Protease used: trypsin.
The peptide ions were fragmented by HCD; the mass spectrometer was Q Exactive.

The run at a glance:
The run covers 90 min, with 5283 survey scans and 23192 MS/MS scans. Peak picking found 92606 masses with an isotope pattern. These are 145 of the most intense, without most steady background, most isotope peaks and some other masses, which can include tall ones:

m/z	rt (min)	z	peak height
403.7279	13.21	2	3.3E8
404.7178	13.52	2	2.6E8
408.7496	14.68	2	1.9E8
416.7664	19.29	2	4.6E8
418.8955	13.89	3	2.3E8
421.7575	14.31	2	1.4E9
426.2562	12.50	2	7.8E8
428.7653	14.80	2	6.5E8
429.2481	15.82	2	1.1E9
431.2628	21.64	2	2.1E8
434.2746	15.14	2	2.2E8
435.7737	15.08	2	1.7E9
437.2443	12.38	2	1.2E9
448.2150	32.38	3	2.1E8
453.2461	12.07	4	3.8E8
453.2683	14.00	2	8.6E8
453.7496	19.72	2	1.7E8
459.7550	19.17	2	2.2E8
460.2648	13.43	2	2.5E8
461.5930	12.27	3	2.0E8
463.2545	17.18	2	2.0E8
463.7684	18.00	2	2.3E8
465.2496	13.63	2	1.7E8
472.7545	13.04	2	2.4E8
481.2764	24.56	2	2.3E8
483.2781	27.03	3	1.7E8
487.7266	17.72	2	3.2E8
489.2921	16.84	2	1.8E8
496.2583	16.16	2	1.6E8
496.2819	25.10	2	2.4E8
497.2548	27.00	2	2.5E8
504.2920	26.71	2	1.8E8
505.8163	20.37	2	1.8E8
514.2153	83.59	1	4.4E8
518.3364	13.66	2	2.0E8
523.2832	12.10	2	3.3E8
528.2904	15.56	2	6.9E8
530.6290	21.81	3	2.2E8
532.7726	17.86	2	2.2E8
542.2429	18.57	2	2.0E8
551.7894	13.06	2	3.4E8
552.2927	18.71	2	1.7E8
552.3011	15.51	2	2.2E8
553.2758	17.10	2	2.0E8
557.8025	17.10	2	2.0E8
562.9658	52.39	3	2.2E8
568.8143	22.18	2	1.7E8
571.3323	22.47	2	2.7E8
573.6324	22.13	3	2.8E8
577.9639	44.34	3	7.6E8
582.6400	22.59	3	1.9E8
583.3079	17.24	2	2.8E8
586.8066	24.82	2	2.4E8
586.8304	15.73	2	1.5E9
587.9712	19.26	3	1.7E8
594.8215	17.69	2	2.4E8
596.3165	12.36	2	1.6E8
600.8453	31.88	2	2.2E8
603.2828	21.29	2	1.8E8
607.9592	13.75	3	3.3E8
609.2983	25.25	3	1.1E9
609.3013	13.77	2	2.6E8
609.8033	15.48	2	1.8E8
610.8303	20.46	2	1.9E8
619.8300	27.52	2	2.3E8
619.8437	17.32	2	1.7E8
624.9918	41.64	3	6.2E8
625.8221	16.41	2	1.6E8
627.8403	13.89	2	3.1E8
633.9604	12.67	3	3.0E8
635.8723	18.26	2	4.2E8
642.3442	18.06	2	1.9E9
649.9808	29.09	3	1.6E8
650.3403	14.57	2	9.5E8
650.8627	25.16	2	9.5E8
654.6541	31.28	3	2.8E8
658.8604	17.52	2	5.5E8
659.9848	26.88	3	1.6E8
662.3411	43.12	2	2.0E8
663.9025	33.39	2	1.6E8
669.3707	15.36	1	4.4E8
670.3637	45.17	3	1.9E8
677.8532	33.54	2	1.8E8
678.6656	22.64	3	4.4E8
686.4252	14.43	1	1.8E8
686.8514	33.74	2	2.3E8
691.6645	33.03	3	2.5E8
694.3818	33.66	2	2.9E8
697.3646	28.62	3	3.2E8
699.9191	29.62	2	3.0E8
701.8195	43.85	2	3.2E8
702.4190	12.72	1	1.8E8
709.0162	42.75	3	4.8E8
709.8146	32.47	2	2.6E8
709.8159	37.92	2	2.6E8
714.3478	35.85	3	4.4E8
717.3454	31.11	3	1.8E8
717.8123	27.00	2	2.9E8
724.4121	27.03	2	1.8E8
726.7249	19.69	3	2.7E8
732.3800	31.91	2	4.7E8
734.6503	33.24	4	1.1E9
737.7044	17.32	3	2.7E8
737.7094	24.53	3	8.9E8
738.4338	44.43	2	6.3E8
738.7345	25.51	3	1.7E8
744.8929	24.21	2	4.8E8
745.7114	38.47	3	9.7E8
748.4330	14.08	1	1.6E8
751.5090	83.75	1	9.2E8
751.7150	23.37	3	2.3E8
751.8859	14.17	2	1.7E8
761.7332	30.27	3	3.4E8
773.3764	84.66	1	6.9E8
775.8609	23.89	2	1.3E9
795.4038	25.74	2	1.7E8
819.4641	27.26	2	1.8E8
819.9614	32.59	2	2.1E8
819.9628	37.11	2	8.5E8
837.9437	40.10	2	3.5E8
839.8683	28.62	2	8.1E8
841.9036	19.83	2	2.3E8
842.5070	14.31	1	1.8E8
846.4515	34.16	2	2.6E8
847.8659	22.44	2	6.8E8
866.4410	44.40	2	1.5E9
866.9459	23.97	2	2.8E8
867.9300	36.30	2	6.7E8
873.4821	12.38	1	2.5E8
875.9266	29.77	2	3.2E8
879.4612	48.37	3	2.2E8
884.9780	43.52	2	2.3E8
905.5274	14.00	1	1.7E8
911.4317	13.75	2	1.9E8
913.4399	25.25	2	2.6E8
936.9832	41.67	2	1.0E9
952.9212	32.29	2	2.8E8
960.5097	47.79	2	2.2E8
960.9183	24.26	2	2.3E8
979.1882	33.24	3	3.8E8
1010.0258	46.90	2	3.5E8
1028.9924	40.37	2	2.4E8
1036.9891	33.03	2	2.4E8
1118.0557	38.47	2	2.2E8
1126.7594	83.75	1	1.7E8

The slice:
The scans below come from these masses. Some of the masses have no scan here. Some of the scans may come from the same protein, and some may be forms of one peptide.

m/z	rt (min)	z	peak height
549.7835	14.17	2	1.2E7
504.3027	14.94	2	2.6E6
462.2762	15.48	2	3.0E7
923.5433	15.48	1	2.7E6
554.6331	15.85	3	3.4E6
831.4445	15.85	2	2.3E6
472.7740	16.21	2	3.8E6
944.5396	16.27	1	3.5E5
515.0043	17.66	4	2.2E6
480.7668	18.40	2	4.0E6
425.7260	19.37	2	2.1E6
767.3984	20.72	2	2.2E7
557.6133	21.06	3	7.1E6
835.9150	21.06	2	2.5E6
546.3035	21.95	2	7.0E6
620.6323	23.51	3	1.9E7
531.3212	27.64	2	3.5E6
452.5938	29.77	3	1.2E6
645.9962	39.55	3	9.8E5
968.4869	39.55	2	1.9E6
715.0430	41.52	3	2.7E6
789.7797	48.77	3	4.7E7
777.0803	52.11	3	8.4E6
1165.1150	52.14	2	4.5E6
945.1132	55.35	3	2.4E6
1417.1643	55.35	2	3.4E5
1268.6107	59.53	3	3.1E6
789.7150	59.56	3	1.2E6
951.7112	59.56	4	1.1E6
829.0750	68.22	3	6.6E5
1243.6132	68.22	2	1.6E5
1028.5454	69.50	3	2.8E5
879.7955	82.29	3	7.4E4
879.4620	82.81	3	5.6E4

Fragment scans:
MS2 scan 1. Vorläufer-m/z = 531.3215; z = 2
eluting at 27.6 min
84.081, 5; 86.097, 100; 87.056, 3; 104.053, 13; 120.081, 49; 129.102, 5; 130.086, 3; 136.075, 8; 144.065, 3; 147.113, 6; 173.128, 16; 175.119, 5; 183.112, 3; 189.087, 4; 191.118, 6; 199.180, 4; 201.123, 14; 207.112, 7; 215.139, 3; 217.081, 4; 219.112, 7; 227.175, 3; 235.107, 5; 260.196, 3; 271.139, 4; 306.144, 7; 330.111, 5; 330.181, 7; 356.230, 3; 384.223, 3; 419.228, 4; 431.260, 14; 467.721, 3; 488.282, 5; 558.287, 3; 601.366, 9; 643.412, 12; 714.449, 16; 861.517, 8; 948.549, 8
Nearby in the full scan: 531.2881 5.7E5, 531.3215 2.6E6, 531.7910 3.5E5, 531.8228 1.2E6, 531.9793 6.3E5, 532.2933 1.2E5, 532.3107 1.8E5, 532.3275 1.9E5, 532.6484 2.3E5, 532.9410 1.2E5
Interpretation: ISFAIVGNIK [near certain, 99%]
Source protein: Peptidase M16 domain protein (Cthe_0419, A3DCH8, Acetivibrio thermocellus)
Fragment matches: 147.113 y1+ | 260.196 y2+ | 431.260 y4+ | 643.412 y6+ | 714.449 y7+ | 861.517 y8+ | 948.549 y9+ | 201.123 b2+ | 419.228 b4+ | 129.102 y1-H2O+ | 130.086 y1-NH3+ | 356.230 y3-H2O+ | 183.112 b2-H2O+ | 330.181 b3-H2O+ | 173.128 a2+ | 191.118 internal-FA-CO | 207.112 internal-SF-CO | 219.112 internal-FA | 235.107 internal-SF | 271.139 internal-VGN | 306.144 internal-SFA | 384.223 internal-IVGN | 84.081 imm. K-NH3 | 86.097 imm. L/I | 87.056 imm. N | 120.081 imm. F

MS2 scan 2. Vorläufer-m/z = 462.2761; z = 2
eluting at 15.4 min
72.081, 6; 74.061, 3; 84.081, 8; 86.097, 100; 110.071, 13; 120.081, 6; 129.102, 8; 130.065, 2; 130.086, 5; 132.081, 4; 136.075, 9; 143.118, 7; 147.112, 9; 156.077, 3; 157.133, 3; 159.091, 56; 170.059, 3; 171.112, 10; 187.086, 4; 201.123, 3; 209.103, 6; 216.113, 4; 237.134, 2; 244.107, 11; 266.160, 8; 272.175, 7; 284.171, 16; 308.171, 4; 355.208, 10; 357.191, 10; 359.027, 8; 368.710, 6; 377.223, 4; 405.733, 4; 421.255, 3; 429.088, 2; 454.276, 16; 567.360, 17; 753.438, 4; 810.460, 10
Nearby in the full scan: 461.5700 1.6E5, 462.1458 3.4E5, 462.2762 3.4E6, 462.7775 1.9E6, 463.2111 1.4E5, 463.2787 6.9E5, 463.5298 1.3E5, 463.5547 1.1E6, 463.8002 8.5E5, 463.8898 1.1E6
Interpretation: LGWIVAHK [near certain, 99%]
Source protein: Aminotransferase, class I (COPRO5265_0556, B5Y814, Coprothermobacter proteolyticus)
Fragment matches: 147.112 y1+ | 284.171 y2+ | 355.208 y3+ | 454.276 y4+ | 567.360 y5+ | 753.438 y6+ | 377.223 y6++ | 810.460 y7+ | 405.733 y7++ | 171.112 b2+ | 357.191 b3+ | 129.102 y1-H2O+ | 130.086 y1-NH3+ | 266.160 y2-H2O+ | 368.710 y6-NH3++ | 143.118 a2+ | 209.103 internal-AH | 216.113 internal-GW-CO | 244.107 internal-GW | 308.171 internal-VAH | 421.255 internal-IVAH | 72.081 imm. V | 84.081 imm. K-NH3 | 86.097 imm. L/I | 110.071 imm. H | 159.091 imm. W

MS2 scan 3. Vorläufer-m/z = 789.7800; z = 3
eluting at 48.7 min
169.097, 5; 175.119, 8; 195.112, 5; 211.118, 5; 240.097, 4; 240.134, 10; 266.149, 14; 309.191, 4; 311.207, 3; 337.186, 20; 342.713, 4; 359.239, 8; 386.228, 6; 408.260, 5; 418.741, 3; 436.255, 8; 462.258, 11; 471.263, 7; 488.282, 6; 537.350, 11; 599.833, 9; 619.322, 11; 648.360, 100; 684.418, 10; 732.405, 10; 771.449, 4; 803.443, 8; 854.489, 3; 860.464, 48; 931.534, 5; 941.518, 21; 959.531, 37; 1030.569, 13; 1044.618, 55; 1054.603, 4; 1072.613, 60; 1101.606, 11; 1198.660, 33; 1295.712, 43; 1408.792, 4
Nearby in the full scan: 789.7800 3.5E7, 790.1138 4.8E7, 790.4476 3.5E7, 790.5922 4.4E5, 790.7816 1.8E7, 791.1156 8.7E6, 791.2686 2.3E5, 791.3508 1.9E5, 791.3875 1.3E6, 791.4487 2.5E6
Interpretation: unassigned

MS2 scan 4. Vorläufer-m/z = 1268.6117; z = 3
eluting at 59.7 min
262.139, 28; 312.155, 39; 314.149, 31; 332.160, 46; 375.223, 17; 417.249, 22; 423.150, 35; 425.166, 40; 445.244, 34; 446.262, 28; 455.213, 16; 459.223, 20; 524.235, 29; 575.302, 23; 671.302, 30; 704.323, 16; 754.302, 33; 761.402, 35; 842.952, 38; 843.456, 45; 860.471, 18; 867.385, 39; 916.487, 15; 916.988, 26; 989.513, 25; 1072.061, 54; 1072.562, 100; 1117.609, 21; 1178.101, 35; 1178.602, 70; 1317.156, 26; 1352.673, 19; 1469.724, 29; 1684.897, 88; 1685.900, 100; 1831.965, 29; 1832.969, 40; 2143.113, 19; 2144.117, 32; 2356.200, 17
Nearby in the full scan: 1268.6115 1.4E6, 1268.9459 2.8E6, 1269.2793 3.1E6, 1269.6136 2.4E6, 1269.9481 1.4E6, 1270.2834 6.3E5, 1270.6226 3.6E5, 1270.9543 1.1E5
Interpretation: YSGDPSFISFAGGYPDPDVFPVEELKEVSVEALDK [very likely, 90%]
Source protein: Aminotransferase, class I (COPRO5265_0556, B5Y814, Coprothermobacter proteolyticus)
Fragment matches: 262.139 y2+ | 375.223 y3+ | 446.262 y4+ | 575.302 y5+ | 761.402 y7+ | 860.471 y8+ | 989.513 y9+ | 1117.609 y10+ | 1684.897 y15+ | 842.952 y15++ | 1831.965 y16+ | 916.487 y16++ | 2143.113 y19+ | 1072.061 y19++ | 1178.101 y21++ | 423.150 b4+ | 754.302 b7+ | 867.385 b8+ | 312.155 internal-PDV | 314.149 internal-PSF-H2O | 332.160 internal-PSF | 425.166 internal-PDPD | 445.244 internal-PSFI | 455.213 internal-PVEE | 459.223 internal-PDVF | 524.235 internal-PDPDV | 671.302 internal-PDPDVF | 843.456 y15++ isotope | 916.988 y16++ isotope | 1072.562 y19++ isotope | 1178.602 y21++ isotope | 1685.900 y15+ isotope | 1832.969 y16+ isotope | 2144.117 y19+ isotope

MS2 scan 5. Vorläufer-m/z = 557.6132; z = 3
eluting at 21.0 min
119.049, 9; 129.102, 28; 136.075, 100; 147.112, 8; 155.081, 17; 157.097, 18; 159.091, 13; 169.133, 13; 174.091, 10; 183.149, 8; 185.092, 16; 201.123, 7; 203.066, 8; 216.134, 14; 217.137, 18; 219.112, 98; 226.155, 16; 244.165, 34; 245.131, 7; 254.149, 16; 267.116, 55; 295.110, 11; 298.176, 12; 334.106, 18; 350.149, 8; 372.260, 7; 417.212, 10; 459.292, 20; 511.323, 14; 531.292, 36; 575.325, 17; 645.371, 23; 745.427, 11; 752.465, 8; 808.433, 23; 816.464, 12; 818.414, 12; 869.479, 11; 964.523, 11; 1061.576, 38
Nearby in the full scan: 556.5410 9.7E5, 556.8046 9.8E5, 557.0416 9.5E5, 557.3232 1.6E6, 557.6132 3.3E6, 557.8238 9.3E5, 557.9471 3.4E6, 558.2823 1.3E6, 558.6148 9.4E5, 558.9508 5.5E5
Interpretation: YMSDIPGVYWSKPK [near certain, 99%]
Source protein: Aminotransferase, class I (COPRO5265_0556, B5Y814, Coprothermobacter proteolyticus)
Fragment matches: 147.112 y1+ | 244.165 y2+ | 372.260 y3+ | 459.292 y4+ | 645.371 y5+ | 808.433 y6+ | 964.523 y8+ | 1061.576 y9+ | 531.292 y9++ | 295.110 b2+ | 129.102 y1-H2O+ | 226.155 y2-H2O+ | 267.116 a2+ | 155.081 internal-PG | 157.097 internal-GV | 203.066 internal-SD | 216.134 internal-SK | 254.149 internal-PGV | 334.106 internal-MSD | 350.149 internal-YW | 417.212 internal-PGVY | 136.075 imm. Y | 159.091 imm. W

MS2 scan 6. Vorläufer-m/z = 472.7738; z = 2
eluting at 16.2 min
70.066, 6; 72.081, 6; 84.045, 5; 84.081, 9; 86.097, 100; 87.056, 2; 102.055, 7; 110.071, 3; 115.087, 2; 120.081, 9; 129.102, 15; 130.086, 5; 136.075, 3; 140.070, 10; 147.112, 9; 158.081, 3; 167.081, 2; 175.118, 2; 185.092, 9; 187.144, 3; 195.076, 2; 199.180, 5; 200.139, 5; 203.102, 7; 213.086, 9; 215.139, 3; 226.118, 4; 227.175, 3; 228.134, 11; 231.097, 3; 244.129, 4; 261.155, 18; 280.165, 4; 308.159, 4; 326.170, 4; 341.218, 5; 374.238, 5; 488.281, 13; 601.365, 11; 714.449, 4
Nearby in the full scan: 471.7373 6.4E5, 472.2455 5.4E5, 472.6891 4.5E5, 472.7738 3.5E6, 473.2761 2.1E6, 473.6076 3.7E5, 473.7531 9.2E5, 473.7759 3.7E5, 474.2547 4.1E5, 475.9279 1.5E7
Interpretation: ETLLNINK [near certain, 98%]
Source protein: Peptidase M16 domain protein (Cthe_0419, A3DCH8, Acetivibrio thermocellus)
Fragment matches: 147.112 y1+ | 261.155 y2+ | 374.238 y3+ | 488.281 y4+ | 601.365 y5+ | 714.449 y6+ | 231.097 b2+ | 129.102 y1-H2O+ | 130.086 y1-NH3+ | 244.129 y2-NH3+ | 213.086 b2-H2O+ | 326.170 b3-H2O+ | 102.055 a1+ | 203.102 a2+ | 187.144 internal-TL-CO | 199.180 internal-LL-CO | 200.139 internal-LN-CO | 215.139 internal-TL | 227.175 internal-LL | 228.134 internal-LN | 341.218 internal-LLN | 84.045 imm. E-H2O | 84.081 imm. K-NH3 | 86.097 imm. L/I | 87.056 imm. N

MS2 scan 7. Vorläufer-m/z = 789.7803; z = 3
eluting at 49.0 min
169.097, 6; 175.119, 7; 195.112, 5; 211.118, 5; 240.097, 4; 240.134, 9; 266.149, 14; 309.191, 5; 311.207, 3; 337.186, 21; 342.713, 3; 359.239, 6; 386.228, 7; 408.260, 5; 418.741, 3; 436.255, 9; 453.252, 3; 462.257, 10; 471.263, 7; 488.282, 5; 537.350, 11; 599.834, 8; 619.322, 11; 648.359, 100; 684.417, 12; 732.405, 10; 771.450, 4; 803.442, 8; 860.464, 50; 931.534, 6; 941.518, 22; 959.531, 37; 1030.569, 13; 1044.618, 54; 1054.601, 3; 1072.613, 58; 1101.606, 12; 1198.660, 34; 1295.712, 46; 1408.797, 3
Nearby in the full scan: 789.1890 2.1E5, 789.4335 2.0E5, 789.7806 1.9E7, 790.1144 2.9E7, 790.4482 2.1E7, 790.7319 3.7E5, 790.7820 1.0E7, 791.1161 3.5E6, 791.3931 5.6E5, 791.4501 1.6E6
Interpretation: unknown

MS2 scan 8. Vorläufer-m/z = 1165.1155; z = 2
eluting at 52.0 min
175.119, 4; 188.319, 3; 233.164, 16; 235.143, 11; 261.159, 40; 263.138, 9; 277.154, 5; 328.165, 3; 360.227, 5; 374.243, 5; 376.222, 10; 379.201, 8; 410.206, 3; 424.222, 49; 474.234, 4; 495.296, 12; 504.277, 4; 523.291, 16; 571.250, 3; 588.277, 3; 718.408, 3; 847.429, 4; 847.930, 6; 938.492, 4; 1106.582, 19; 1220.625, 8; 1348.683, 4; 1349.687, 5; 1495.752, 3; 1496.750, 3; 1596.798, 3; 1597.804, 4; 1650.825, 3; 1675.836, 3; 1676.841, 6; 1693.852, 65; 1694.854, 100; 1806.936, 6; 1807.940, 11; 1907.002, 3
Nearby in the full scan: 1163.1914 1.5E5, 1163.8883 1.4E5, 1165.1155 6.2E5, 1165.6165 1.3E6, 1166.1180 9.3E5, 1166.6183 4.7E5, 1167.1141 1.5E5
Interpretation: FLYVIPTFQNPAGYTLSLER [near certain, 99%]
Source protein: Aminotransferase, class I (COPRO5265_0556, B5Y814, Coprothermobacter proteolyticus)
Fragment matches: 175.119 y1+ | 504.277 y4+ | 718.408 y6+ | 938.492 y8+ | 1106.582 y10+ | 1220.625 y11+ | 1348.683 y12+ | 1495.752 y13+ | 1596.798 y14+ | 1693.852 y15+ | 847.429 y15++ | 1806.936 y16+ | 261.159 b2+ | 424.222 b3+ | 523.291 b4+ | 1675.836 y15-H2O+ | 1694.854 b15-H2O+ | 1807.940 b16-H2O+ | 233.164 a2+ | 495.296 a4+ | 235.143 internal-YV-CO | 263.138 internal-YV | 277.154 internal-LY | 376.222 internal-LYV | 474.234 internal-PTFQ | 588.277 internal-PTFQN | 847.930 y15++ isotope | 1349.687 y12+ isotope | 1496.750 y13+ isotope | 1597.804 y14+ isotope | 1676.841 y15-H2O+ isotope

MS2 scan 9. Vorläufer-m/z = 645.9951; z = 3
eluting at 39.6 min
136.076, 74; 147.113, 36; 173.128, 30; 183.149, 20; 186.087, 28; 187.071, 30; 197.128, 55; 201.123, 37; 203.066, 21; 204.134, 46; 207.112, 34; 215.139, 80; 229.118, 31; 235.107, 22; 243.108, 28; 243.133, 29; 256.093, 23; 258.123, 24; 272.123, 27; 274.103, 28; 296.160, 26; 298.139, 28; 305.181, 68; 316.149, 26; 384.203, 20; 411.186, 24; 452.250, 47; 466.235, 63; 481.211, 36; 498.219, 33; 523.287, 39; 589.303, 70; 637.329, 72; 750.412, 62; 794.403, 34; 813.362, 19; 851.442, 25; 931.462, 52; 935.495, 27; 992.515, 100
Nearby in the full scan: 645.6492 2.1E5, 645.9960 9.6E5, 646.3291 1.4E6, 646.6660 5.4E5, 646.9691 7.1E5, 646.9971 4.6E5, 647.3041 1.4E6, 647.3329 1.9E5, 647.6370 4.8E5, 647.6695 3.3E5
Interpretation: EIADSIDSIGGQLNAFTGK [near certain, 99%]
Source protein: Peptidase M16 domain protein (Cthe_0419, A3DCH8, Acetivibrio thermocellus)
Fragment matches: 147.113 y1+ | 204.134 y2+ | 305.181 y3+ | 452.250 y4+ | 523.287 y5+ | 637.329 y6+ | 750.412 y7+ | 935.495 y9+ | 992.515 y10+ | 243.133 b2+ | 296.160 b3-H2O+ | 411.186 b4-H2O+ | 498.219 b5-H2O+ | 813.362 b8-H2O+ | 215.139 a2+ | 173.128 internal-SI-CO | 186.087 internal-GQ | 187.071 internal-AD | 201.123 internal-SI | 203.066 internal-DS | 229.118 internal-ID | 243.108 internal-GGQ | 256.093 internal-ADS-H2O | 274.103 internal-ADS | 298.139 internal-DSI-H2O | 316.149 internal-DSI

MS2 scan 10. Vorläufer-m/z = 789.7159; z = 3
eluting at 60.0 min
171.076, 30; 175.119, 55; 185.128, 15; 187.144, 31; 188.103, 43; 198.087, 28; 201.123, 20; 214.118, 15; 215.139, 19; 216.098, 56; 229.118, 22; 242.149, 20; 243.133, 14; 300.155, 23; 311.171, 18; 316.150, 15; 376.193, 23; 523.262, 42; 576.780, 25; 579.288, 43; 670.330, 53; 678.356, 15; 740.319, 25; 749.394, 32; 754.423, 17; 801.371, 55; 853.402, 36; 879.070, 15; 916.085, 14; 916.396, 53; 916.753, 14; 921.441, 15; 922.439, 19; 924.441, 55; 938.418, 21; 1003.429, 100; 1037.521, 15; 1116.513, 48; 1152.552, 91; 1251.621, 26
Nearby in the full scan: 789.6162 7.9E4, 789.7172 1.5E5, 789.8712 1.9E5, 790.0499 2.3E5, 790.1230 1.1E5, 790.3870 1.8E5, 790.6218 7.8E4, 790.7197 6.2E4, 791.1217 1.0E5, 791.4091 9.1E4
Interpretation: TLDSHADIALDVLSDMFFNSR [near certain, 99%]
Source protein: Peptidase M16 domain protein (Cthe_0419, A3DCH8, Acetivibrio thermocellus)
Fragment matches: 175.119 y1+ | 376.193 y3+ | 523.262 y4+ | 670.330 y5+ | 801.371 y6+ | 916.396 y7+ | 1003.429 y8+ | 1116.513 y9+ | 215.139 b2+ | 740.319 b7+ | 853.402 b8+ | 924.441 b9+ | 1037.521 b10+ | 1152.552 b11+ | 576.780 b11++ | 1251.621 b12+ | 187.144 a2+ | 185.128 internal-IA | 201.123 internal-LS | 229.118 internal-LD | 300.155 internal-ADI | 316.150 internal-LDS

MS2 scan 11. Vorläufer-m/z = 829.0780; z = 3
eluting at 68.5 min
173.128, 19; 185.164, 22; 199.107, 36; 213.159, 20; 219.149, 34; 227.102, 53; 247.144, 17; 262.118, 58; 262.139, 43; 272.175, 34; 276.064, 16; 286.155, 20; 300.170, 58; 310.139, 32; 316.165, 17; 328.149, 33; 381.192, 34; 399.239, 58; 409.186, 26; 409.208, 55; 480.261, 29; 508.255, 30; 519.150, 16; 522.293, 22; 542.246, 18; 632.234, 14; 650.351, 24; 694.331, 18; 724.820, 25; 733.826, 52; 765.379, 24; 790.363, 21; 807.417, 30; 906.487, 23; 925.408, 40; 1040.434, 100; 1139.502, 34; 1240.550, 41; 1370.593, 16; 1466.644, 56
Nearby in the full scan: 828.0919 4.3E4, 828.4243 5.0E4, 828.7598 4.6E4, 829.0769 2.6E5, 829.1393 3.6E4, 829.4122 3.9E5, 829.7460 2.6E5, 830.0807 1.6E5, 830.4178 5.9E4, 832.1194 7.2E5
Interpretation: GGFFVWLVLPETVDC[Carbamidomethyl]DQLFDK [near certain, 99%]
Source protein: Aminotransferase, class I (COPRO5265_0556, B5Y814, Coprothermobacter proteolyticus)
Fragment matches: 262.139 y2+ | 409.208 y3+ | 522.293 y4+ | 650.351 y5+ | 765.379 y6+ | 925.408 y7+ | 1040.434 y8+ | 1139.502 y9+ | 1240.550 y10+ | 1466.644 y12+ | 733.826 y12++ | 790.363 y13++ | 262.118 b3+ | 409.186 b4+ | 508.255 b5+ | 694.331 b6+ | 807.417 b7+ | 906.487 b8+ | 724.820 y12-H2O++ | 381.192 a4+ | 480.261 a5+ | 185.164 internal-LV-CO | 199.107 internal-PE-CO | 213.159 internal-LV | 219.149 internal-FV-CO | 227.102 internal-PE | 247.144 internal-FV | 272.175 internal-WL-CO | 276.064 internal-DC[Carbamidomethyl] | 286.155 internal-VW | 300.170 internal-WL | 310.139 internal-PET-H2O | 328.149 internal-PET | 399.239 internal-VWL | 519.150 internal-DC[Carbamidomethyl]DQ | 542.246 internal-PETVD

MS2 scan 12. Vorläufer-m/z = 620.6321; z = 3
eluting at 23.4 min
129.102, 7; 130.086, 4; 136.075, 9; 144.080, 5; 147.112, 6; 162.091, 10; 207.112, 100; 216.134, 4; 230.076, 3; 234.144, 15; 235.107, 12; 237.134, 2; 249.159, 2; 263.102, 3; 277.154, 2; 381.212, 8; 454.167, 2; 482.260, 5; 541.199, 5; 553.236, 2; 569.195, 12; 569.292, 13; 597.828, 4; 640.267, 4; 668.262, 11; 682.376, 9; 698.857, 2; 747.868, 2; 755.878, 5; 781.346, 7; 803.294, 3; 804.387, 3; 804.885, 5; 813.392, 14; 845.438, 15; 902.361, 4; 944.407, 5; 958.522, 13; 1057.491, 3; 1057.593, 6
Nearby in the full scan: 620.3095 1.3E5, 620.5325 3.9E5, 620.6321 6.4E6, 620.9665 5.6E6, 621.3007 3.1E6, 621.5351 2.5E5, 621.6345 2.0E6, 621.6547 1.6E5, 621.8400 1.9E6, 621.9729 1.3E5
Interpretation: SFDNSDHVIYLSTFSK [near certain, 99%]
Source protein: Aminotransferase, class I (COPRO5265_0556, B5Y814, Coprothermobacter proteolyticus)
Fragment matches: 147.112 y1+ | 234.144 y2+ | 381.212 y3+ | 482.260 y4+ | 569.292 y5+ | 682.376 y6+ | 845.438 y7+ | 958.522 y8+ | 1057.593 y9+ | 597.828 y10++ | 698.857 y12++ | 755.878 y13++ | 813.392 y14++ | 235.107 b2+ | 803.294 b7+ | 902.361 b8+ | 129.102 y1-H2O+ | 130.086 y1-NH3+ | 216.134 y2-H2O+ | 804.387 y14-H2O++ | 207.112 a2+ | 230.076 internal-DN | 237.134 internal-HV | 249.159 internal-IY-CO | 263.102 internal-FD | 277.154 internal-IY | 454.167 internal-NSDH | 136.075 imm. Y | 804.885 y14-H2O++ isotope

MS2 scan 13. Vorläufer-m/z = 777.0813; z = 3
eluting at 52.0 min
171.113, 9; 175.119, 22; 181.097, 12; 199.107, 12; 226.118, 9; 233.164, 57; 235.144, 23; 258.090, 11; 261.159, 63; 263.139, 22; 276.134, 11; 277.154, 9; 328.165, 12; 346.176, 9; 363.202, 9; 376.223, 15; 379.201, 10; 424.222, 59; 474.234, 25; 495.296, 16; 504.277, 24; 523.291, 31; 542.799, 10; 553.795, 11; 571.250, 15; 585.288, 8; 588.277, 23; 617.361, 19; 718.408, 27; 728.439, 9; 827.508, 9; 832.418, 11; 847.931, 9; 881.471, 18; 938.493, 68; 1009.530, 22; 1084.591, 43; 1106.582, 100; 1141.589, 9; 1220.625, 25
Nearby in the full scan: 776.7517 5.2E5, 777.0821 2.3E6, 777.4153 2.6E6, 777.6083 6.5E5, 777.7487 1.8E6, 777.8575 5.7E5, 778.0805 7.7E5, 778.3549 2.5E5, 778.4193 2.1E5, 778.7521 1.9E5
Same neutral mass as scan 8, in a different charge state and at about the same time. The peaks in common include scan 8's b3+, b4+, y1+, y4+, y6+, y8+, y10+ and y11+.
Interpretation: FLYVIPTFQNPAGYTLSLER [near certain, 99%]
Source protein: Aminotransferase, class I (COPRO5265_0556, B5Y814, Coprothermobacter proteolyticus)
Fragment matches: 175.119 y1+ | 504.277 y4+ | 617.361 y5+ | 718.408 y6+ | 881.471 y7+ | 938.493 y8+ | 1009.530 y9+ | 1106.582 y10+ | 553.795 y10++ | 1220.625 y11+ | 261.159 b2+ | 424.222 b3+ | 523.291 b4+ | 233.164 a2+ | 495.296 a4+ | 171.113 internal-PT-CO | 181.097 internal-PT-H2O | 199.107 internal-PT | 226.118 internal-PAG | 235.144 internal-YV-CO | 263.139 internal-YV | 276.134 internal-FQ | 277.154 internal-LY | 328.165 internal-PTF-H2O | 346.176 internal-PTF | 376.223 internal-LYV | 474.234 internal-PTFQ | 588.277 internal-PTFQN

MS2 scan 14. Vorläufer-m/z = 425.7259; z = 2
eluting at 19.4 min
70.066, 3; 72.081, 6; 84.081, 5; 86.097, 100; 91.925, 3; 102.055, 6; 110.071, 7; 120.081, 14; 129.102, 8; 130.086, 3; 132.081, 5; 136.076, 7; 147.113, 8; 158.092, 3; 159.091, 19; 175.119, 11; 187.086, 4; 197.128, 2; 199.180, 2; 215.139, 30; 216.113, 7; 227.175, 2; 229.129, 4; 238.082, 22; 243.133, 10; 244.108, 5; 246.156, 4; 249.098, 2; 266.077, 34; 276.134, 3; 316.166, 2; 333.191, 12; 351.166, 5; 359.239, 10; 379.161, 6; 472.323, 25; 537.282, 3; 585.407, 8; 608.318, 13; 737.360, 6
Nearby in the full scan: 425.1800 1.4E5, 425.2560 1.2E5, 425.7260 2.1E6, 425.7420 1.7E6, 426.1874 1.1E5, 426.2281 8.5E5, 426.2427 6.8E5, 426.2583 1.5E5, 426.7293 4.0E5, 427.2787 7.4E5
Interpretation: LEAGFWK [near certain, 99%]
Source protein: Beta-D-xylosidase (xyl, L7VLY4, Thermoclostridium stercorarium)
Fragment matches: 147.113 y1+ | 333.191 y2+ | 537.282 y4+ | 608.318 y5+ | 737.360 y6+ | 243.133 b2+ | 129.102 y1-H2O+ | 130.086 y1-NH3+ | 316.166 y2-NH3+ | 215.139 a2+ | 276.134 internal-AGF | 84.081 imm. K-NH3 | 86.097 imm. L/I | 102.055 imm. E | 120.081 imm. F | 159.091 imm. W

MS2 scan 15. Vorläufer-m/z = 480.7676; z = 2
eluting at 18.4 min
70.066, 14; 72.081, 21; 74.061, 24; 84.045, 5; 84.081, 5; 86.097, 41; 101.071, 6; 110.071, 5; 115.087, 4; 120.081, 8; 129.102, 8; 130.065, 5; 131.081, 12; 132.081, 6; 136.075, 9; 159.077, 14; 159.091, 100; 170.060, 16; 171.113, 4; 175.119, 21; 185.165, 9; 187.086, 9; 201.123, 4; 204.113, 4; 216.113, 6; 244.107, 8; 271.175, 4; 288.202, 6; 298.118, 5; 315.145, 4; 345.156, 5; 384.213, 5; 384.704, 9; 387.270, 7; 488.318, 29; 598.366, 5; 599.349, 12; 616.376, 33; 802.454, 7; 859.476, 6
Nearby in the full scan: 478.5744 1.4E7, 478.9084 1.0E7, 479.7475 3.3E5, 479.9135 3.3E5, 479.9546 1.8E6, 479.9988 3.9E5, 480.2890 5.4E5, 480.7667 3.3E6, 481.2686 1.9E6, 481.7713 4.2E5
Interpretation: TGWQTVLR [near certain, 99%]
Source protein: Beta-D-xylosidase (xyl, L7VLY4, Thermoclostridium stercorarium)
Fragment matches: 175.119 y1+ | 288.202 y2+ | 387.270 y3+ | 488.318 y4+ | 616.376 y5+ | 802.454 y6+ | 859.476 y7+ | 159.077 b2+ | 345.156 b3+ | 271.175 y2-NH3+ | 598.366 y5-H2O+ | 599.349 y5-NH3+ | 74.061 a1+ | 131.081 a2+ | 201.123 internal-TV | 216.113 internal-GW-CO | 244.107 internal-GW | 315.145 internal-WQ | 72.081 imm. V | 84.045 imm. Q-NH3 | 86.097 imm. L/I | 101.071 imm. Q | 159.091 imm. W

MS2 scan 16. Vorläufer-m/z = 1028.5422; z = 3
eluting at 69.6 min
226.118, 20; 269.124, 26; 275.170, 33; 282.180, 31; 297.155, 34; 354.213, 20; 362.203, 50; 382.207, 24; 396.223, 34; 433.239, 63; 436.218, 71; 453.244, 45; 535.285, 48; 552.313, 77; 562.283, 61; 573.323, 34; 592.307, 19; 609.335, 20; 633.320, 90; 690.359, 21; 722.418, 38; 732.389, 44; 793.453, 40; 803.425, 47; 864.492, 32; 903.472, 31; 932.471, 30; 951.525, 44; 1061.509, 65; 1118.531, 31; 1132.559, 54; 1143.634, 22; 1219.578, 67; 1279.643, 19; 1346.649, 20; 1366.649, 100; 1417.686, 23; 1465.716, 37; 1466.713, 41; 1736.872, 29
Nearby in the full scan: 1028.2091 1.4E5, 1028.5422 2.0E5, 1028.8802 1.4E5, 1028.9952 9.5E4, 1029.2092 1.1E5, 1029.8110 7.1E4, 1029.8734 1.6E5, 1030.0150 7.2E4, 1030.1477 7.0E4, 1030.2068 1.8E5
Interpretation: GNPIAVGLAASPGAAVGTLVFSAEEAVAEASAGK isolated at M+1 [near certain, 99%]
Source protein: Pyruvate, phosphate dikinase (ppdK, B5Y7V7, Coprothermobacter proteolyticus)
Fragment matches: 275.170 y3+ | 362.203 y4+ | 433.239 y5+ | 562.283 y6+ | 633.320 y7+ | 732.389 y8+ | 803.425 y9+ | 932.471 y10+ | 1061.509 y11+ | 1219.578 y13+ | 1366.649 y14+ | 1465.716 y15+ | 1736.872 y18+ | 269.124 b3+ | 382.207 b4+ | 453.244 b5+ | 552.313 b6+ | 609.335 b7+ | 722.418 b8+ | 793.453 b9+ | 864.492 b10+ | 951.525 b11+ | 436.218 b5-NH3+ | 535.285 b6-NH3+ | 592.307 b7-NH3+ | 354.213 a4+ | 226.118 internal-PGA | 282.180 internal-PIA | 297.155 internal-PGAA | 396.223 internal-NPIA | 1466.713 y15+ isotope

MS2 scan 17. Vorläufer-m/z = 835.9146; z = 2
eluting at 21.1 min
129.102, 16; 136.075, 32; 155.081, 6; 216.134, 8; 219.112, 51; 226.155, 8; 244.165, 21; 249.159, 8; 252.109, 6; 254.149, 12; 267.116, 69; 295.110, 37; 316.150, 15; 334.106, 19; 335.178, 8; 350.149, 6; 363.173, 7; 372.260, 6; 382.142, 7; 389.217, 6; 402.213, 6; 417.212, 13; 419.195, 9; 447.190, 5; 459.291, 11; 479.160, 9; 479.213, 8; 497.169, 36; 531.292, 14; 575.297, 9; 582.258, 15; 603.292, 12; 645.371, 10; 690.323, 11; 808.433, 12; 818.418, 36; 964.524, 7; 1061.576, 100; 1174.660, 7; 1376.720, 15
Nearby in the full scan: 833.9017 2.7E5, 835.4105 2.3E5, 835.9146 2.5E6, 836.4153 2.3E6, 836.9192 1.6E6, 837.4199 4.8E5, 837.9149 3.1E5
Same neutral mass as scan 5, at another charge and at about the same time. Recurring here: scan 5's y2+, y3+, y4+, y5+, y6+, y8+, y9+ and y9++.
Interpretation: YMSDIPGVYWSKPK [near certain, 99%]
Source protein: Aminotransferase, class I (COPRO5265_0556, B5Y814, Coprothermobacter proteolyticus)
Fragment matches: 244.165 y2+ | 372.260 y3+ | 459.291 y4+ | 645.371 y5+ | 808.433 y6+ | 964.524 y8+ | 1061.576 y9+ | 531.292 y9++ | 1174.660 y10+ | 1376.720 y12+ | 295.110 b2+ | 382.142 b3+ | 497.169 b4+ | 129.102 y1-H2O+ | 226.155 y2-H2O+ | 479.160 b4-H2O+ | 267.116 a2+ | 155.081 internal-PG | 216.134 internal-SK | 254.149 internal-PGV | 316.150 internal-SDI | 334.106 internal-MSD | 350.149 internal-YW | 402.213 internal-WSK | 417.212 internal-PGVY | 447.190 internal-MSDI | 603.292 internal-PGVYW | 690.323 internal-PGVYWS | 136.075 imm. Y

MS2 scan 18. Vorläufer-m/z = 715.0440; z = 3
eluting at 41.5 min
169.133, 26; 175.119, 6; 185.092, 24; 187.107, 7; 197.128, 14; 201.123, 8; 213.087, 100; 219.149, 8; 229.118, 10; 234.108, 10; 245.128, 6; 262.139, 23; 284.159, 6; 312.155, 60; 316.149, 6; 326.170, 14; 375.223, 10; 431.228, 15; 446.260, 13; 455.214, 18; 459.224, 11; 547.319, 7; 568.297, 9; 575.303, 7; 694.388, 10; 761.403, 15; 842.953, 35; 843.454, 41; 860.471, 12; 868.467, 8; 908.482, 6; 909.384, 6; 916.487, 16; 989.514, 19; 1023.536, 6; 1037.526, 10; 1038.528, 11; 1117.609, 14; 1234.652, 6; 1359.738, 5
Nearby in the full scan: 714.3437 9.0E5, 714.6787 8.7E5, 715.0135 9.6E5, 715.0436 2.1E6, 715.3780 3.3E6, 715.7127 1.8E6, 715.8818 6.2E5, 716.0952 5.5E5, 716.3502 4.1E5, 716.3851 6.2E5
Compared with scan 4, the neutral mass is about 1660.70 Da lighter. The peaks in common include that scan's y4+, y5+, y7+, y8+, y9+, y10+, y15++ and y16++.
Interpretation: PDVFPVEELKEVSVEALDK [near certain, 99%]
Source protein: Aminotransferase, class I (COPRO5265_0556, B5Y814, Coprothermobacter proteolyticus)
Fragment matches: 262.139 y2+ | 375.223 y3+ | 446.260 y4+ | 575.303 y5+ | 761.403 y7+ | 860.471 y8+ | 989.514 y9+ | 1117.609 y10+ | 1359.738 y12+ | 842.953 y15++ | 916.487 y16++ | 1023.536 y18++ | 213.087 b2+ | 312.155 b3+ | 459.224 b4+ | 185.092 a2+ | 284.159 a3+ | 431.228 a4+ | 169.133 internal-PV-CO | 187.107 internal-VS | 197.128 internal-PV | 201.123 internal-VE-CO | 229.118 internal-VE | 245.128 internal-FP | 316.149 internal-EVS | 326.170 internal-PVE | 455.214 internal-PVEE | 568.297 internal-PVEEL | 843.454 y15++ isotope

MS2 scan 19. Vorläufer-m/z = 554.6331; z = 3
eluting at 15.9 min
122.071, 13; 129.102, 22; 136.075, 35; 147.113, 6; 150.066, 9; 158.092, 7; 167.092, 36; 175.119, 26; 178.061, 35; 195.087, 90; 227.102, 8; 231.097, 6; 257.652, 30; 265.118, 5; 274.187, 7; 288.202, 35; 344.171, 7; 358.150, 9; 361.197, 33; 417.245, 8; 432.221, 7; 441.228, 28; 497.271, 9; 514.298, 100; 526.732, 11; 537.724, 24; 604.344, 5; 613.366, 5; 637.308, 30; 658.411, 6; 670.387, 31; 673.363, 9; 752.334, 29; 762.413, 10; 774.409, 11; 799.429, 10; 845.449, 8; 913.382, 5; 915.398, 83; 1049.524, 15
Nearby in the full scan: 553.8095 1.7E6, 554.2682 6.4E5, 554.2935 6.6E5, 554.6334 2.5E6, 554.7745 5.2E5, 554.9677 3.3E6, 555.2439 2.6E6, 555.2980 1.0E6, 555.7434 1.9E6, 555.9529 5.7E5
Interpretation: KALQYSATEGVPELR [near certain, 99%]
Source protein: Aminotransferase, class I (COPRO5265_0556, B5Y814, Coprothermobacter proteolyticus)
Fragment matches: 175.119 y1+ | 288.202 y2+ | 417.245 y3+ | 514.298 y4+ | 257.652 y4++ | 613.366 y5+ | 670.387 y6+ | 799.429 y7+ | 604.344 b5+ | 762.413 b7+ | 1049.524 b10+ | 158.092 y1-NH3+ | 497.271 y4-NH3+ | 673.363 b6-H2O+ | 845.449 b8-H2O+ | 136.075 imm. Y
Probably mixed in: GHYDFEWR (2+), giving 195.087 b2+ | 358.150 b3+ | 361.197 y2+ | 637.308 y4+ | 752.334 y5+ | 915.398 y6+

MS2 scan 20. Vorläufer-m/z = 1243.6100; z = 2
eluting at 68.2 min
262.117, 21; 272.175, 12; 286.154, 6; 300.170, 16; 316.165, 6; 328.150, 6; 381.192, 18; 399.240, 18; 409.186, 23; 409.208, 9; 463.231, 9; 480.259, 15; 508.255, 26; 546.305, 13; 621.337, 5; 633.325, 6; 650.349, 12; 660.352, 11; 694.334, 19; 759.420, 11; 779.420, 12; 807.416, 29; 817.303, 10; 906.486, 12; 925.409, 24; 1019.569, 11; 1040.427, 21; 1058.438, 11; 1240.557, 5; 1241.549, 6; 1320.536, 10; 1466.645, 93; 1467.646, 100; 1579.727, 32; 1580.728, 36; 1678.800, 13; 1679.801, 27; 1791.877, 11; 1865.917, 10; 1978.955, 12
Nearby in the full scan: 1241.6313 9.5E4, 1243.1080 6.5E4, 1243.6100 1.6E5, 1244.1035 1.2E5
Interpretation: GGFFVWLVLPETVDC[Carbamidomethyl]DQLFDK isolated at M+1 [near certain, 99%]
Source protein: Aminotransferase, class I (COPRO5265_0556, B5Y814, Coprothermobacter proteolyticus)
Fragment matches: 409.208 y3+ | 650.349 y5+ | 925.409 y7+ | 1040.427 y8+ | 1240.557 y10+ | 1466.645 y12+ | 1579.727 y13+ | 1678.800 y14+ | 1791.877 y15+ | 262.117 b3+ | 409.186 b4+ | 508.255 b5+ | 694.334 b6+ | 807.416 b7+ | 906.486 b8+ | 1019.569 b9+ | 633.325 y5-NH3+ | 381.192 a4+ | 480.259 a5+ | 779.420 a7+ | 272.175 internal-WL-CO | 286.154 internal-VW | 300.170 internal-WL | 328.150 internal-PET | 399.240 internal-VWL | 546.305 internal-FVWL | 1467.646 y12+ isotope | 1580.728 y13+ isotope | 1679.801 y14+ isotope

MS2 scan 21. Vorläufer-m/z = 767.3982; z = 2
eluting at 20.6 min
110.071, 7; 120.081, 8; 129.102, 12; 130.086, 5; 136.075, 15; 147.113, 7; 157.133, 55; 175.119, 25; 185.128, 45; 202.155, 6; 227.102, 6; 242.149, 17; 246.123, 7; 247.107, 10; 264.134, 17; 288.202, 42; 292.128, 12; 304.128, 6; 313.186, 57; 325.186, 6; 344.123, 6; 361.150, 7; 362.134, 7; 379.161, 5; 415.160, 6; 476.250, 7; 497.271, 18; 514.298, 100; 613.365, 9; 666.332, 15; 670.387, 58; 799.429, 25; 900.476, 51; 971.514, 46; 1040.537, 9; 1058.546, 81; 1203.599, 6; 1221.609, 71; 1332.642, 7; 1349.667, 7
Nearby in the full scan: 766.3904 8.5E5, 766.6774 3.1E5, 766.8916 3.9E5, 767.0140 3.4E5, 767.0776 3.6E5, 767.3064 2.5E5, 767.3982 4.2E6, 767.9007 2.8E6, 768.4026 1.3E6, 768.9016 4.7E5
Compared with scan 19, this peptide measures about 128.10 Da lighter. The peaks in common include scan 19's y1+, y2+, y4+, y5+, y6+ and y7+. Shifted by that mass: that scan's b5+ to 476.250 (b4+ here).
Interpretation: ALQYSATEGVPELR [near certain, 99%]
Source protein: Aminotransferase, class I (COPRO5265_0556, B5Y814, Coprothermobacter proteolyticus)
Fragment matches: 175.119 y1+ | 288.202 y2+ | 514.298 y4+ | 613.365 y5+ | 670.387 y6+ | 799.429 y7+ | 900.476 y8+ | 971.514 y9+ | 1058.546 y10+ | 1221.609 y11+ | 1349.667 y12+ | 185.128 b2+ | 313.186 b3+ | 476.250 b4+ | 497.271 y4-NH3+ | 1040.537 y10-H2O+ | 1203.599 y11-H2O+ | 1332.642 y12-NH3+ | 666.332 y12-H2O++ | 157.133 a2+ | 227.102 internal-PE | 242.149 internal-LQ | 264.134 internal-QY-CO | 292.128 internal-QY | 361.150 internal-QYS-H2O | 379.161 internal-QYS | 136.075 imm. Y

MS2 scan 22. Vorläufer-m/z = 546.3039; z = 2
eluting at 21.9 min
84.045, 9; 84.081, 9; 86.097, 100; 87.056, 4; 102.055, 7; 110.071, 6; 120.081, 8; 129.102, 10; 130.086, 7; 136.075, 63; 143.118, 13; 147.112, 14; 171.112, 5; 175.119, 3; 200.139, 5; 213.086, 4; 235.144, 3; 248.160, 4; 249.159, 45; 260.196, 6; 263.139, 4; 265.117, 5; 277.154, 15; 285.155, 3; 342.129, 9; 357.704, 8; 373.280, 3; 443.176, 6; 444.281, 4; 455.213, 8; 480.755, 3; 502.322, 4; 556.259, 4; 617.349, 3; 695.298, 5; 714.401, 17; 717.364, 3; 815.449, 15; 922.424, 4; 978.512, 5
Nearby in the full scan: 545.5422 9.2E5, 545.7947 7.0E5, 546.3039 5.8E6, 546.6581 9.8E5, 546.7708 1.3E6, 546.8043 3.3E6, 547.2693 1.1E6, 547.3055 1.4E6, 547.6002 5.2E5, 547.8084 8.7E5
Interpretation: IYTPDEILK [near certain, 99%]
Source protein: Peptidase M16 domain protein (Cthe_0419, A3DCH8, Acetivibrio thermocellus)
Fragment matches: 147.112 y1+ | 260.196 y2+ | 373.280 y3+ | 502.322 y4+ | 617.349 y5+ | 714.401 y6+ | 357.704 y6++ | 815.449 y7+ | 978.512 y8+ | 277.154 b2+ | 129.102 y1-H2O+ | 130.086 y1-NH3+ | 480.755 y8-H2O++ | 249.159 a2+ | 213.086 internal-PD | 265.117 internal-YT | 342.129 internal-PDE | 443.176 internal-TPDE | 455.213 internal-PDEI | 84.045 imm. E-H2O | 84.081 imm. K-NH3 | 86.097 imm. L/I | 102.055 imm. E | 136.075 imm. Y

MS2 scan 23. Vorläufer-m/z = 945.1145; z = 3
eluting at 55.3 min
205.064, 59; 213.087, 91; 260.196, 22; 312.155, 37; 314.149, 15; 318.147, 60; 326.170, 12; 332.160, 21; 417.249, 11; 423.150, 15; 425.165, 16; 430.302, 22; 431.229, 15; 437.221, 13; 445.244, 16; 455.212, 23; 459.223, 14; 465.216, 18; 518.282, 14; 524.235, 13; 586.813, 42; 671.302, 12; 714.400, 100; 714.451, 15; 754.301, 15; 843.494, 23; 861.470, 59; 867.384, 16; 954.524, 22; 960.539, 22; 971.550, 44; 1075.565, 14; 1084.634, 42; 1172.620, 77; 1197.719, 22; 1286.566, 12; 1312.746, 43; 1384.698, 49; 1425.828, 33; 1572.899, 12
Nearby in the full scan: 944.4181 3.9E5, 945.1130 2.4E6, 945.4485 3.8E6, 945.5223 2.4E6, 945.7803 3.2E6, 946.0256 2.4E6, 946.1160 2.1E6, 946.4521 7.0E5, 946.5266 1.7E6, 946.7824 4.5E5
Compared with scan 4, the neutral mass is about 970.49 Da lighter. Recurring here: that scan's b4+, b7+ and b8+. Shifted by that mass, divided by the ion's charge: that scan's y15+ to 714.400 (y6+ here), y16+ to 861.470 (y7+ here), y19+ to 1172.620 (y10+ here), y19++ to 586.813 (y10++ here).
Interpretation: YSGDPSFISFAGGYPDPDVFPVEELK [very likely, 90%]
Source protein: Aminotransferase, class I (COPRO5265_0556, B5Y814, Coprothermobacter proteolyticus)
Fragment matches: 260.196 y2+ | 518.282 y4+ | 714.400 y6+ | 861.470 y7+ | 960.539 y8+ | 1075.565 y9+ | 1172.620 y10+ | 586.813 y10++ | 1384.698 y12+ | 423.150 b4+ | 754.301 b7+ | 867.384 b8+ | 1286.566 b13+ | 312.155 internal-PDV | 314.149 internal-PSF-H2O | 326.170 internal-PVE | 332.160 internal-PSF | 425.165 internal-PDPD | 445.244 internal-PSFI | 455.212 internal-PVEE | 459.223 internal-PDVF | 524.235 internal-PDPDV | 671.302 internal-PDPDVF
Probably mixed in: GM[Oxidation]LFLDLIQEGNLGLIK (2+), giving 205.064 b2+ | 318.147 b3+ | 430.302 y4+ | 465.216 b4+ | 714.451 y7+ | 843.494 y8+ | 971.550 y9+ | 1084.634 y10+ | 1197.719 y11+ | 1312.746 y12+ | 1425.828 y13+ | 1572.899 y14+

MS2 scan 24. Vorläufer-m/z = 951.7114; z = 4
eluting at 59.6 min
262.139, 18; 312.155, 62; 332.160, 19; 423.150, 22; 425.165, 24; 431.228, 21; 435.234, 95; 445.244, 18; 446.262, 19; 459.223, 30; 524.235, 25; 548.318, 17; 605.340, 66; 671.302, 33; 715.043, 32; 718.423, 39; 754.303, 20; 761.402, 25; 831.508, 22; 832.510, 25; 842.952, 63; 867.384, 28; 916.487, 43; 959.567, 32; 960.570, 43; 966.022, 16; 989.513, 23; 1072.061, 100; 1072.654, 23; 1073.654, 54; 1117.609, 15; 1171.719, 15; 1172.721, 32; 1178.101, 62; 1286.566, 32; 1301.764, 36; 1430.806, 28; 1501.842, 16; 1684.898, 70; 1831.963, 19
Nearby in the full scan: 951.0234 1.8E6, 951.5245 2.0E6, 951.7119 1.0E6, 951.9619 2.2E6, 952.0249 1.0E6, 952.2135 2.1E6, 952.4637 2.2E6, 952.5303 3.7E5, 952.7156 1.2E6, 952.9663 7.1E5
The same neutral mass as scan 4, at another charge and at about the same time. Recurring here: that scan's y9+, y10+, y15+, y15++, y16+, y16++, y19++ and y21++.
Interpretation: YSGDPSFISFAGGYPDPDVFPVEELKEVSVEALDK [very likely, 90%]
Source protein: Aminotransferase, class I (COPRO5265_0556, B5Y814, Coprothermobacter proteolyticus)
Fragment matches: 262.139 y2+ | 446.262 y4+ | 761.402 y7+ | 989.513 y9+ | 1117.609 y10+ | 1684.898 y15+ | 842.952 y15++ | 1831.963 y16+ | 916.487 y16++ | 966.022 y17++ | 1072.061 y19++ | 715.043 y19+++ | 1178.101 y21++ | 423.150 b4+ | 754.303 b7+ | 867.384 b8+ | 1286.566 b13+ | 312.155 internal-PDV | 332.160 internal-PSF | 425.165 internal-PDPD | 445.244 internal-PSFI | 459.223 internal-PDVF | 524.235 internal-PDPDV | 671.302 internal-PDPDVF

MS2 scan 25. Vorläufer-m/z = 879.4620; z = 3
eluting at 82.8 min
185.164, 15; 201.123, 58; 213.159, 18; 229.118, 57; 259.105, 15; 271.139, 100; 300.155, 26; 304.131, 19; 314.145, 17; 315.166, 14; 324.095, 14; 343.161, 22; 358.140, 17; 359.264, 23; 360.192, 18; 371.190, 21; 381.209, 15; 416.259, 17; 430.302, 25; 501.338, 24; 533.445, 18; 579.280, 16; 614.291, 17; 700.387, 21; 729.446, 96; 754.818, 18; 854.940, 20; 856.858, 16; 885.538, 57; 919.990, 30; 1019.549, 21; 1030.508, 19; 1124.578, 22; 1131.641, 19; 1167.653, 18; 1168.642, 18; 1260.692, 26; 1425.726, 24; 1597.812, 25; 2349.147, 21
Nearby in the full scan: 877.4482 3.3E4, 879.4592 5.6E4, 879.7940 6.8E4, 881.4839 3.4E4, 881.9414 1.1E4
Interpretation: GNVLSGFTVEAGGSVEVM[Oxidation]GVVEAAVIK isolated at M+1 [very likely, 90%]
Source protein: Flagellar Assembly Protein A N-terminal region domain-containing protein (Cthe_0498, A3DCQ6, Acetivibrio thermocellus)
Fragment matches: 359.264 y3+ | 430.302 y4+ | 501.338 y5+ | 729.446 y7+ | 885.538 y9+ | 1131.641 y11+ | 1260.692 y12+ | 271.139 b3+ | 300.155 internal-VEA | 304.131 internal-VM[Oxidation]G | 371.190 internal-VEAA

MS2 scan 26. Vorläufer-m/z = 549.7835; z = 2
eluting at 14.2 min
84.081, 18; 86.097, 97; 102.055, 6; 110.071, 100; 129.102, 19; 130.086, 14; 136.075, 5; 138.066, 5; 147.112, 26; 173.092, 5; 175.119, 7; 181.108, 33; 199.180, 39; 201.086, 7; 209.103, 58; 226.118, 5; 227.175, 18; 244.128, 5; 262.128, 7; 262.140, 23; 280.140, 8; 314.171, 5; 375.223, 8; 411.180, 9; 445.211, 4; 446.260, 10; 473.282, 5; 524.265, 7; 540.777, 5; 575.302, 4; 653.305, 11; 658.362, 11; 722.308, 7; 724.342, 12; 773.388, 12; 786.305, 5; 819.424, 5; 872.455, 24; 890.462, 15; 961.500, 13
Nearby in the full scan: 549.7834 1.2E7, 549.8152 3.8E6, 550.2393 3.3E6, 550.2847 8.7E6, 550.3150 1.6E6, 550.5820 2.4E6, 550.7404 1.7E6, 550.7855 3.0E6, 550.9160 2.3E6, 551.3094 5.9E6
Interpretation: HAAMLEALDK [near certain, 99%]
Source protein: Aminotransferase, class I (COPRO5265_0556, B5Y814, Coprothermobacter proteolyticus)
Fragment matches: 147.112 y1+ | 262.140 y2+ | 375.223 y3+ | 446.260 y4+ | 575.302 y5+ | 819.424 y7+ | 890.462 y8+ | 961.500 y9+ | 209.103 b2+ | 280.140 b3+ | 411.180 b4+ | 524.265 b5+ | 653.305 b6+ | 724.342 b7+ | 129.102 y1-H2O+ | 130.086 y1-NH3+ | 244.128 y2-H2O+ | 872.455 y8-H2O+ | 262.128 b3-H2O+ | 181.108 a2+ | 540.777 precursor-H2O++ | 173.092 internal-EA-CO | 201.086 internal-EA | 314.171 internal-LEA | 445.211 internal-AMLE | 84.081 imm. K-NH3 | 86.097 imm. L/I | 102.055 imm. E | 110.071 imm. H

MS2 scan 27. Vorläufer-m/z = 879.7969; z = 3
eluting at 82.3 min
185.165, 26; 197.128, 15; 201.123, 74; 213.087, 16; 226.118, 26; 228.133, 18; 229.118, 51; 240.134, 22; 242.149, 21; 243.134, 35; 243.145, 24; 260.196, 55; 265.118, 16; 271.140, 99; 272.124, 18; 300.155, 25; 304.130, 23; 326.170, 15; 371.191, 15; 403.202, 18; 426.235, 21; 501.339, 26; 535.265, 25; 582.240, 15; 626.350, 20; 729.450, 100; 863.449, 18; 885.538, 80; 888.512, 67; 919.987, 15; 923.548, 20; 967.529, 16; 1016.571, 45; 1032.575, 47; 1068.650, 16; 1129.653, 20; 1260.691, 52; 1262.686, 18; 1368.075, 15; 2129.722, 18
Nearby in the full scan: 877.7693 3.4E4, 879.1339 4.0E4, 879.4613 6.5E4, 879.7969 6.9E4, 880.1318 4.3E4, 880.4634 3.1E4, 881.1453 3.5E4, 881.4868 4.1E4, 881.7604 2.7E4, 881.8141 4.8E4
Interpretation: GNVLSGFTVEAGGSVEVM[Oxidation]GVVEAAVIK isolated at M+2 [very likely, 90%]
Source protein: Flagellar Assembly Protein A N-terminal region domain-containing protein (Cthe_0498, A3DCQ6, Acetivibrio thermocellus)
Fragment matches: 260.196 y2+ | 501.339 y5+ | 729.450 y7+ | 885.538 y9+ | 1032.575 y10+ | 1260.691 y12+ | 271.140 b3+ | 243.145 a3+ | 242.149 internal-AAV | 272.124 internal-EAA | 300.155 internal-VEA | 304.130 internal-VM[Oxidation]G | 371.191 internal-VEAA | 403.202 internal-VM[Oxidation]GV

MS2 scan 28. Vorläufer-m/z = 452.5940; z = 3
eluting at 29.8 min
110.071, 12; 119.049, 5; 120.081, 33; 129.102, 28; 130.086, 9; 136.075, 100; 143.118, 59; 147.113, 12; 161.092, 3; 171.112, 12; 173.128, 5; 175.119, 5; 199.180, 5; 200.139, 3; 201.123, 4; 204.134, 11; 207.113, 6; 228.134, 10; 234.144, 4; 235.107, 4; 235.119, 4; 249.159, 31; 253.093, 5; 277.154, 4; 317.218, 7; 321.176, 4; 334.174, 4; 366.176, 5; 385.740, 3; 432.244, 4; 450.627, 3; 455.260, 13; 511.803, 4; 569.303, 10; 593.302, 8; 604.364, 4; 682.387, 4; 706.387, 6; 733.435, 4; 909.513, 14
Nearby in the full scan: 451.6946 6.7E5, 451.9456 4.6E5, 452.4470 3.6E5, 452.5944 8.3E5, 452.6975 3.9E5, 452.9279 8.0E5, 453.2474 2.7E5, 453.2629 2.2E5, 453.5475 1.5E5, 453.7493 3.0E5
Interpretation: GLYIGGLLHDIGK [near certain, 99%]
Source protein: Sensory box protein (COPRO5265_0032, B5Y6K7, Coprothermobacter proteolyticus)
Fragment matches: 147.113 y1+ | 204.134 y2+ | 317.218 y3+ | 432.244 y4+ | 569.303 y5+ | 682.387 y6+ | 909.513 y9+ | 455.260 y9++ | 511.803 y10++ | 171.112 b2+ | 334.174 b3+ | 129.102 y1-H2O+ | 130.086 y1-NH3+ | 143.118 a2+ | 228.134 internal-IGG | 249.159 internal-LY-CO | 253.093 internal-HD | 277.154 internal-LY | 366.176 internal-LHD | 110.071 imm. H | 136.075 imm. Y

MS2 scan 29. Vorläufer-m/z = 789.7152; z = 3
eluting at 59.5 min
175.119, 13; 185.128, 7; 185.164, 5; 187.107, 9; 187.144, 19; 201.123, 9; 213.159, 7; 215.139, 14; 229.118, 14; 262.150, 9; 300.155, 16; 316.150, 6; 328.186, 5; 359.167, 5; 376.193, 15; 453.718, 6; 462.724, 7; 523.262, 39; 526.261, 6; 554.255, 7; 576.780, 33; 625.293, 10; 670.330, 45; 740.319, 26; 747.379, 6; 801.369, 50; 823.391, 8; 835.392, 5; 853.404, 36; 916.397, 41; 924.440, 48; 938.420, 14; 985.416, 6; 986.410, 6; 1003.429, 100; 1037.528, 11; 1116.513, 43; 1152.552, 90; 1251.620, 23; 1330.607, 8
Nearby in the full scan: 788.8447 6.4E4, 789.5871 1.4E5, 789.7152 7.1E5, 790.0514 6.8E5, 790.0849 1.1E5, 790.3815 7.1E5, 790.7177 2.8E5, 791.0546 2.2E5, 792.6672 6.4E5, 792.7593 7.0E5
Same precursor as scan 10. Recurring here: scan 10's y1+, y3+, y4+, y5+, y6+, y7+, y8+ and y9+.
Interpretation: TLDSHADIALDVLSDMFFNSR [near certain, 99%]
Source protein: Peptidase M16 domain protein (Cthe_0419, A3DCH8, Acetivibrio thermocellus)
Fragment matches: 175.119 y1+ | 262.150 y2+ | 376.193 y3+ | 523.262 y4+ | 670.330 y5+ | 801.369 y6+ | 916.397 y7+ | 1003.429 y8+ | 1116.513 y9+ | 1330.607 y11+ | 215.139 b2+ | 554.255 b5+ | 625.293 b6+ | 740.319 b7+ | 853.404 b8+ | 924.440 b9+ | 462.724 b9++ | 1037.528 b10+ | 1152.552 b11+ | 576.780 b11++ | 1251.620 b12+ | 359.167 y3-NH3+ | 985.416 y8-H2O+ | 986.410 y8-NH3+ | 835.392 b8-H2O+ | 453.718 b9-H2O++ | 187.144 a2+ | 526.261 a5+ | 185.128 internal-IA | 185.164 internal-VL-CO | 201.123 internal-LS | 213.159 internal-VL | 229.118 internal-LD | 300.155 internal-ADI | 316.150 internal-LDS | 328.186 internal-LDV

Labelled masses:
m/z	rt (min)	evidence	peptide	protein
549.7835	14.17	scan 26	HAAMLEALDK	Aminotransferase, class I (B5Y814)
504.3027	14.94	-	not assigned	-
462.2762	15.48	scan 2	LGWIVAHK	Aminotransferase, class I (B5Y814)
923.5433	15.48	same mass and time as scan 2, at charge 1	LGWIVAHK	Aminotransferase, class I (B5Y814)
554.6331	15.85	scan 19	KALQYSATEGVPELR	Aminotransferase, class I (B5Y814)
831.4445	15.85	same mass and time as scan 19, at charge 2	KALQYSATEGVPELR	Aminotransferase, class I (B5Y814)
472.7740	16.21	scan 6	ETLLNINK	Peptidase M16 domain protein (A3DCH8)
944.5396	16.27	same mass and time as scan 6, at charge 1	ETLLNINK	Peptidase M16 domain protein (A3DCH8)
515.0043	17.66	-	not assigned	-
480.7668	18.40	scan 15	TGWQTVLR	xyl
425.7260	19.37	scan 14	LEAGFWK	xyl
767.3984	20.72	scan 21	ALQYSATEGVPELR	Aminotransferase, class I (B5Y814)
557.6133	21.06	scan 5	YMSDIPGVYWSKPK	Aminotransferase, class I (B5Y814)
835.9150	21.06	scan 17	YMSDIPGVYWSKPK	Aminotransferase, class I (B5Y814)
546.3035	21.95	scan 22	IYTPDEILK	Peptidase M16 domain protein (A3DCH8)
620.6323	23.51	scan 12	SFDNSDHVIYLSTFSK	Aminotransferase, class I (B5Y814)
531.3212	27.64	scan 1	ISFAIVGNIK	Peptidase M16 domain protein (A3DCH8)
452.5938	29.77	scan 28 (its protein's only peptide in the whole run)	GLYIGGLLHDIGK	Sensory box protein (B5Y6K7) (rests on one peptide)
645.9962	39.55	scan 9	EIADSIDSIGGQLNAFTGK	Peptidase M16 domain protein (A3DCH8)
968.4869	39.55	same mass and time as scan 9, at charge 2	EIADSIDSIGGQLNAFTGK	Peptidase M16 domain protein (A3DCH8)
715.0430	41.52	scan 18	PDVFPVEELKEVSVEALDK	Aminotransferase, class I (B5Y814)
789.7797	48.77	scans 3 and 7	not assigned	-
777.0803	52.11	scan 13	FLYVIPTFQNPAGYTLSLER	Aminotransferase, class I (B5Y814)
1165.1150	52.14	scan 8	FLYVIPTFQNPAGYTLSLER	Aminotransferase, class I (B5Y814)
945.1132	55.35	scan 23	YSGDPSFISFAGGYPDPDVFPVEELK	Aminotransferase, class I (B5Y814)
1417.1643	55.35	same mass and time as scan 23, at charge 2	YSGDPSFISFAGGYPDPDVFPVEELK	Aminotransferase, class I (B5Y814)
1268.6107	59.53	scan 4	YSGDPSFISFAGGYPDPDVFPVEELKEVSVEALDK	Aminotransferase, class I (B5Y814)
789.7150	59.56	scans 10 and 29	TLDSHADIALDVLSDMFFNSR	Peptidase M16 domain protein (A3DCH8)
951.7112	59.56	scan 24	YSGDPSFISFAGGYPDPDVFPVEELKEVSVEALDK	Aminotransferase, class I (B5Y814)
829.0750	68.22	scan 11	GGFFVWLVLPETVDC[Carbamidomethyl]DQLFDK	Aminotransferase, class I (B5Y814)
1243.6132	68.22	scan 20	GGFFVWLVLPETVDC[Carbamidomethyl]DQLFDK isolated at M+1	Aminotransferase, class I (B5Y814)
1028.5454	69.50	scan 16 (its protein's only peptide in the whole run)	GNPIAVGLAASPGAAVGTLVFSAEEAVAEASAGK isolated at M+1	ppdK (rests on one peptide)
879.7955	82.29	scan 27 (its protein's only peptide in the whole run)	GNVLSGFTVEAGGSVEVM[Oxidation]GVVEAAVIK isolated at M+2	Flagellar Assembly Protein A N-terminal region domain-containing protein (A3DCQ6) (rests on one peptide)
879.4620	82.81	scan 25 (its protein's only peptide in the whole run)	GNVLSGFTVEAGGSVEVM[Oxidation]GVVEAAVIK isolated at M+1	Flagellar Assembly Protein A N-terminal region domain-containing protein (A3DCQ6) (rests on one peptide)

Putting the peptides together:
- Scans 1, 6, 9, 10, 22 and 29: 5 peptides of Peptidase M16 domain protein (Cthe_0419, A3DCH8, Acetivibrio thermocellus). These scans cover residues 63-81, 90-110, 161-168, 368-376 and 399-408 of its 419 residues.
- Scans 2, 4, 5, 8, 11, 12, 13, 17, 18, 19, 20, 21, 23, 24 and 26: 11 peptides of Aminotransferase, class I (COPRO5265_0556, B5Y814, Coprothermobacter proteolyticus). These scans cover residues 25-59, 63-77, 174-193, 229-244, 252-259 and 308-352 of its 406 residues.
- Scans 14 and 15: 2 peptides of Beta-D-xylosidase (xyl, L7VLY4, Thermoclostridium stercorarium). These scans cover residues 213-220 and 463-469 of its 497 residues.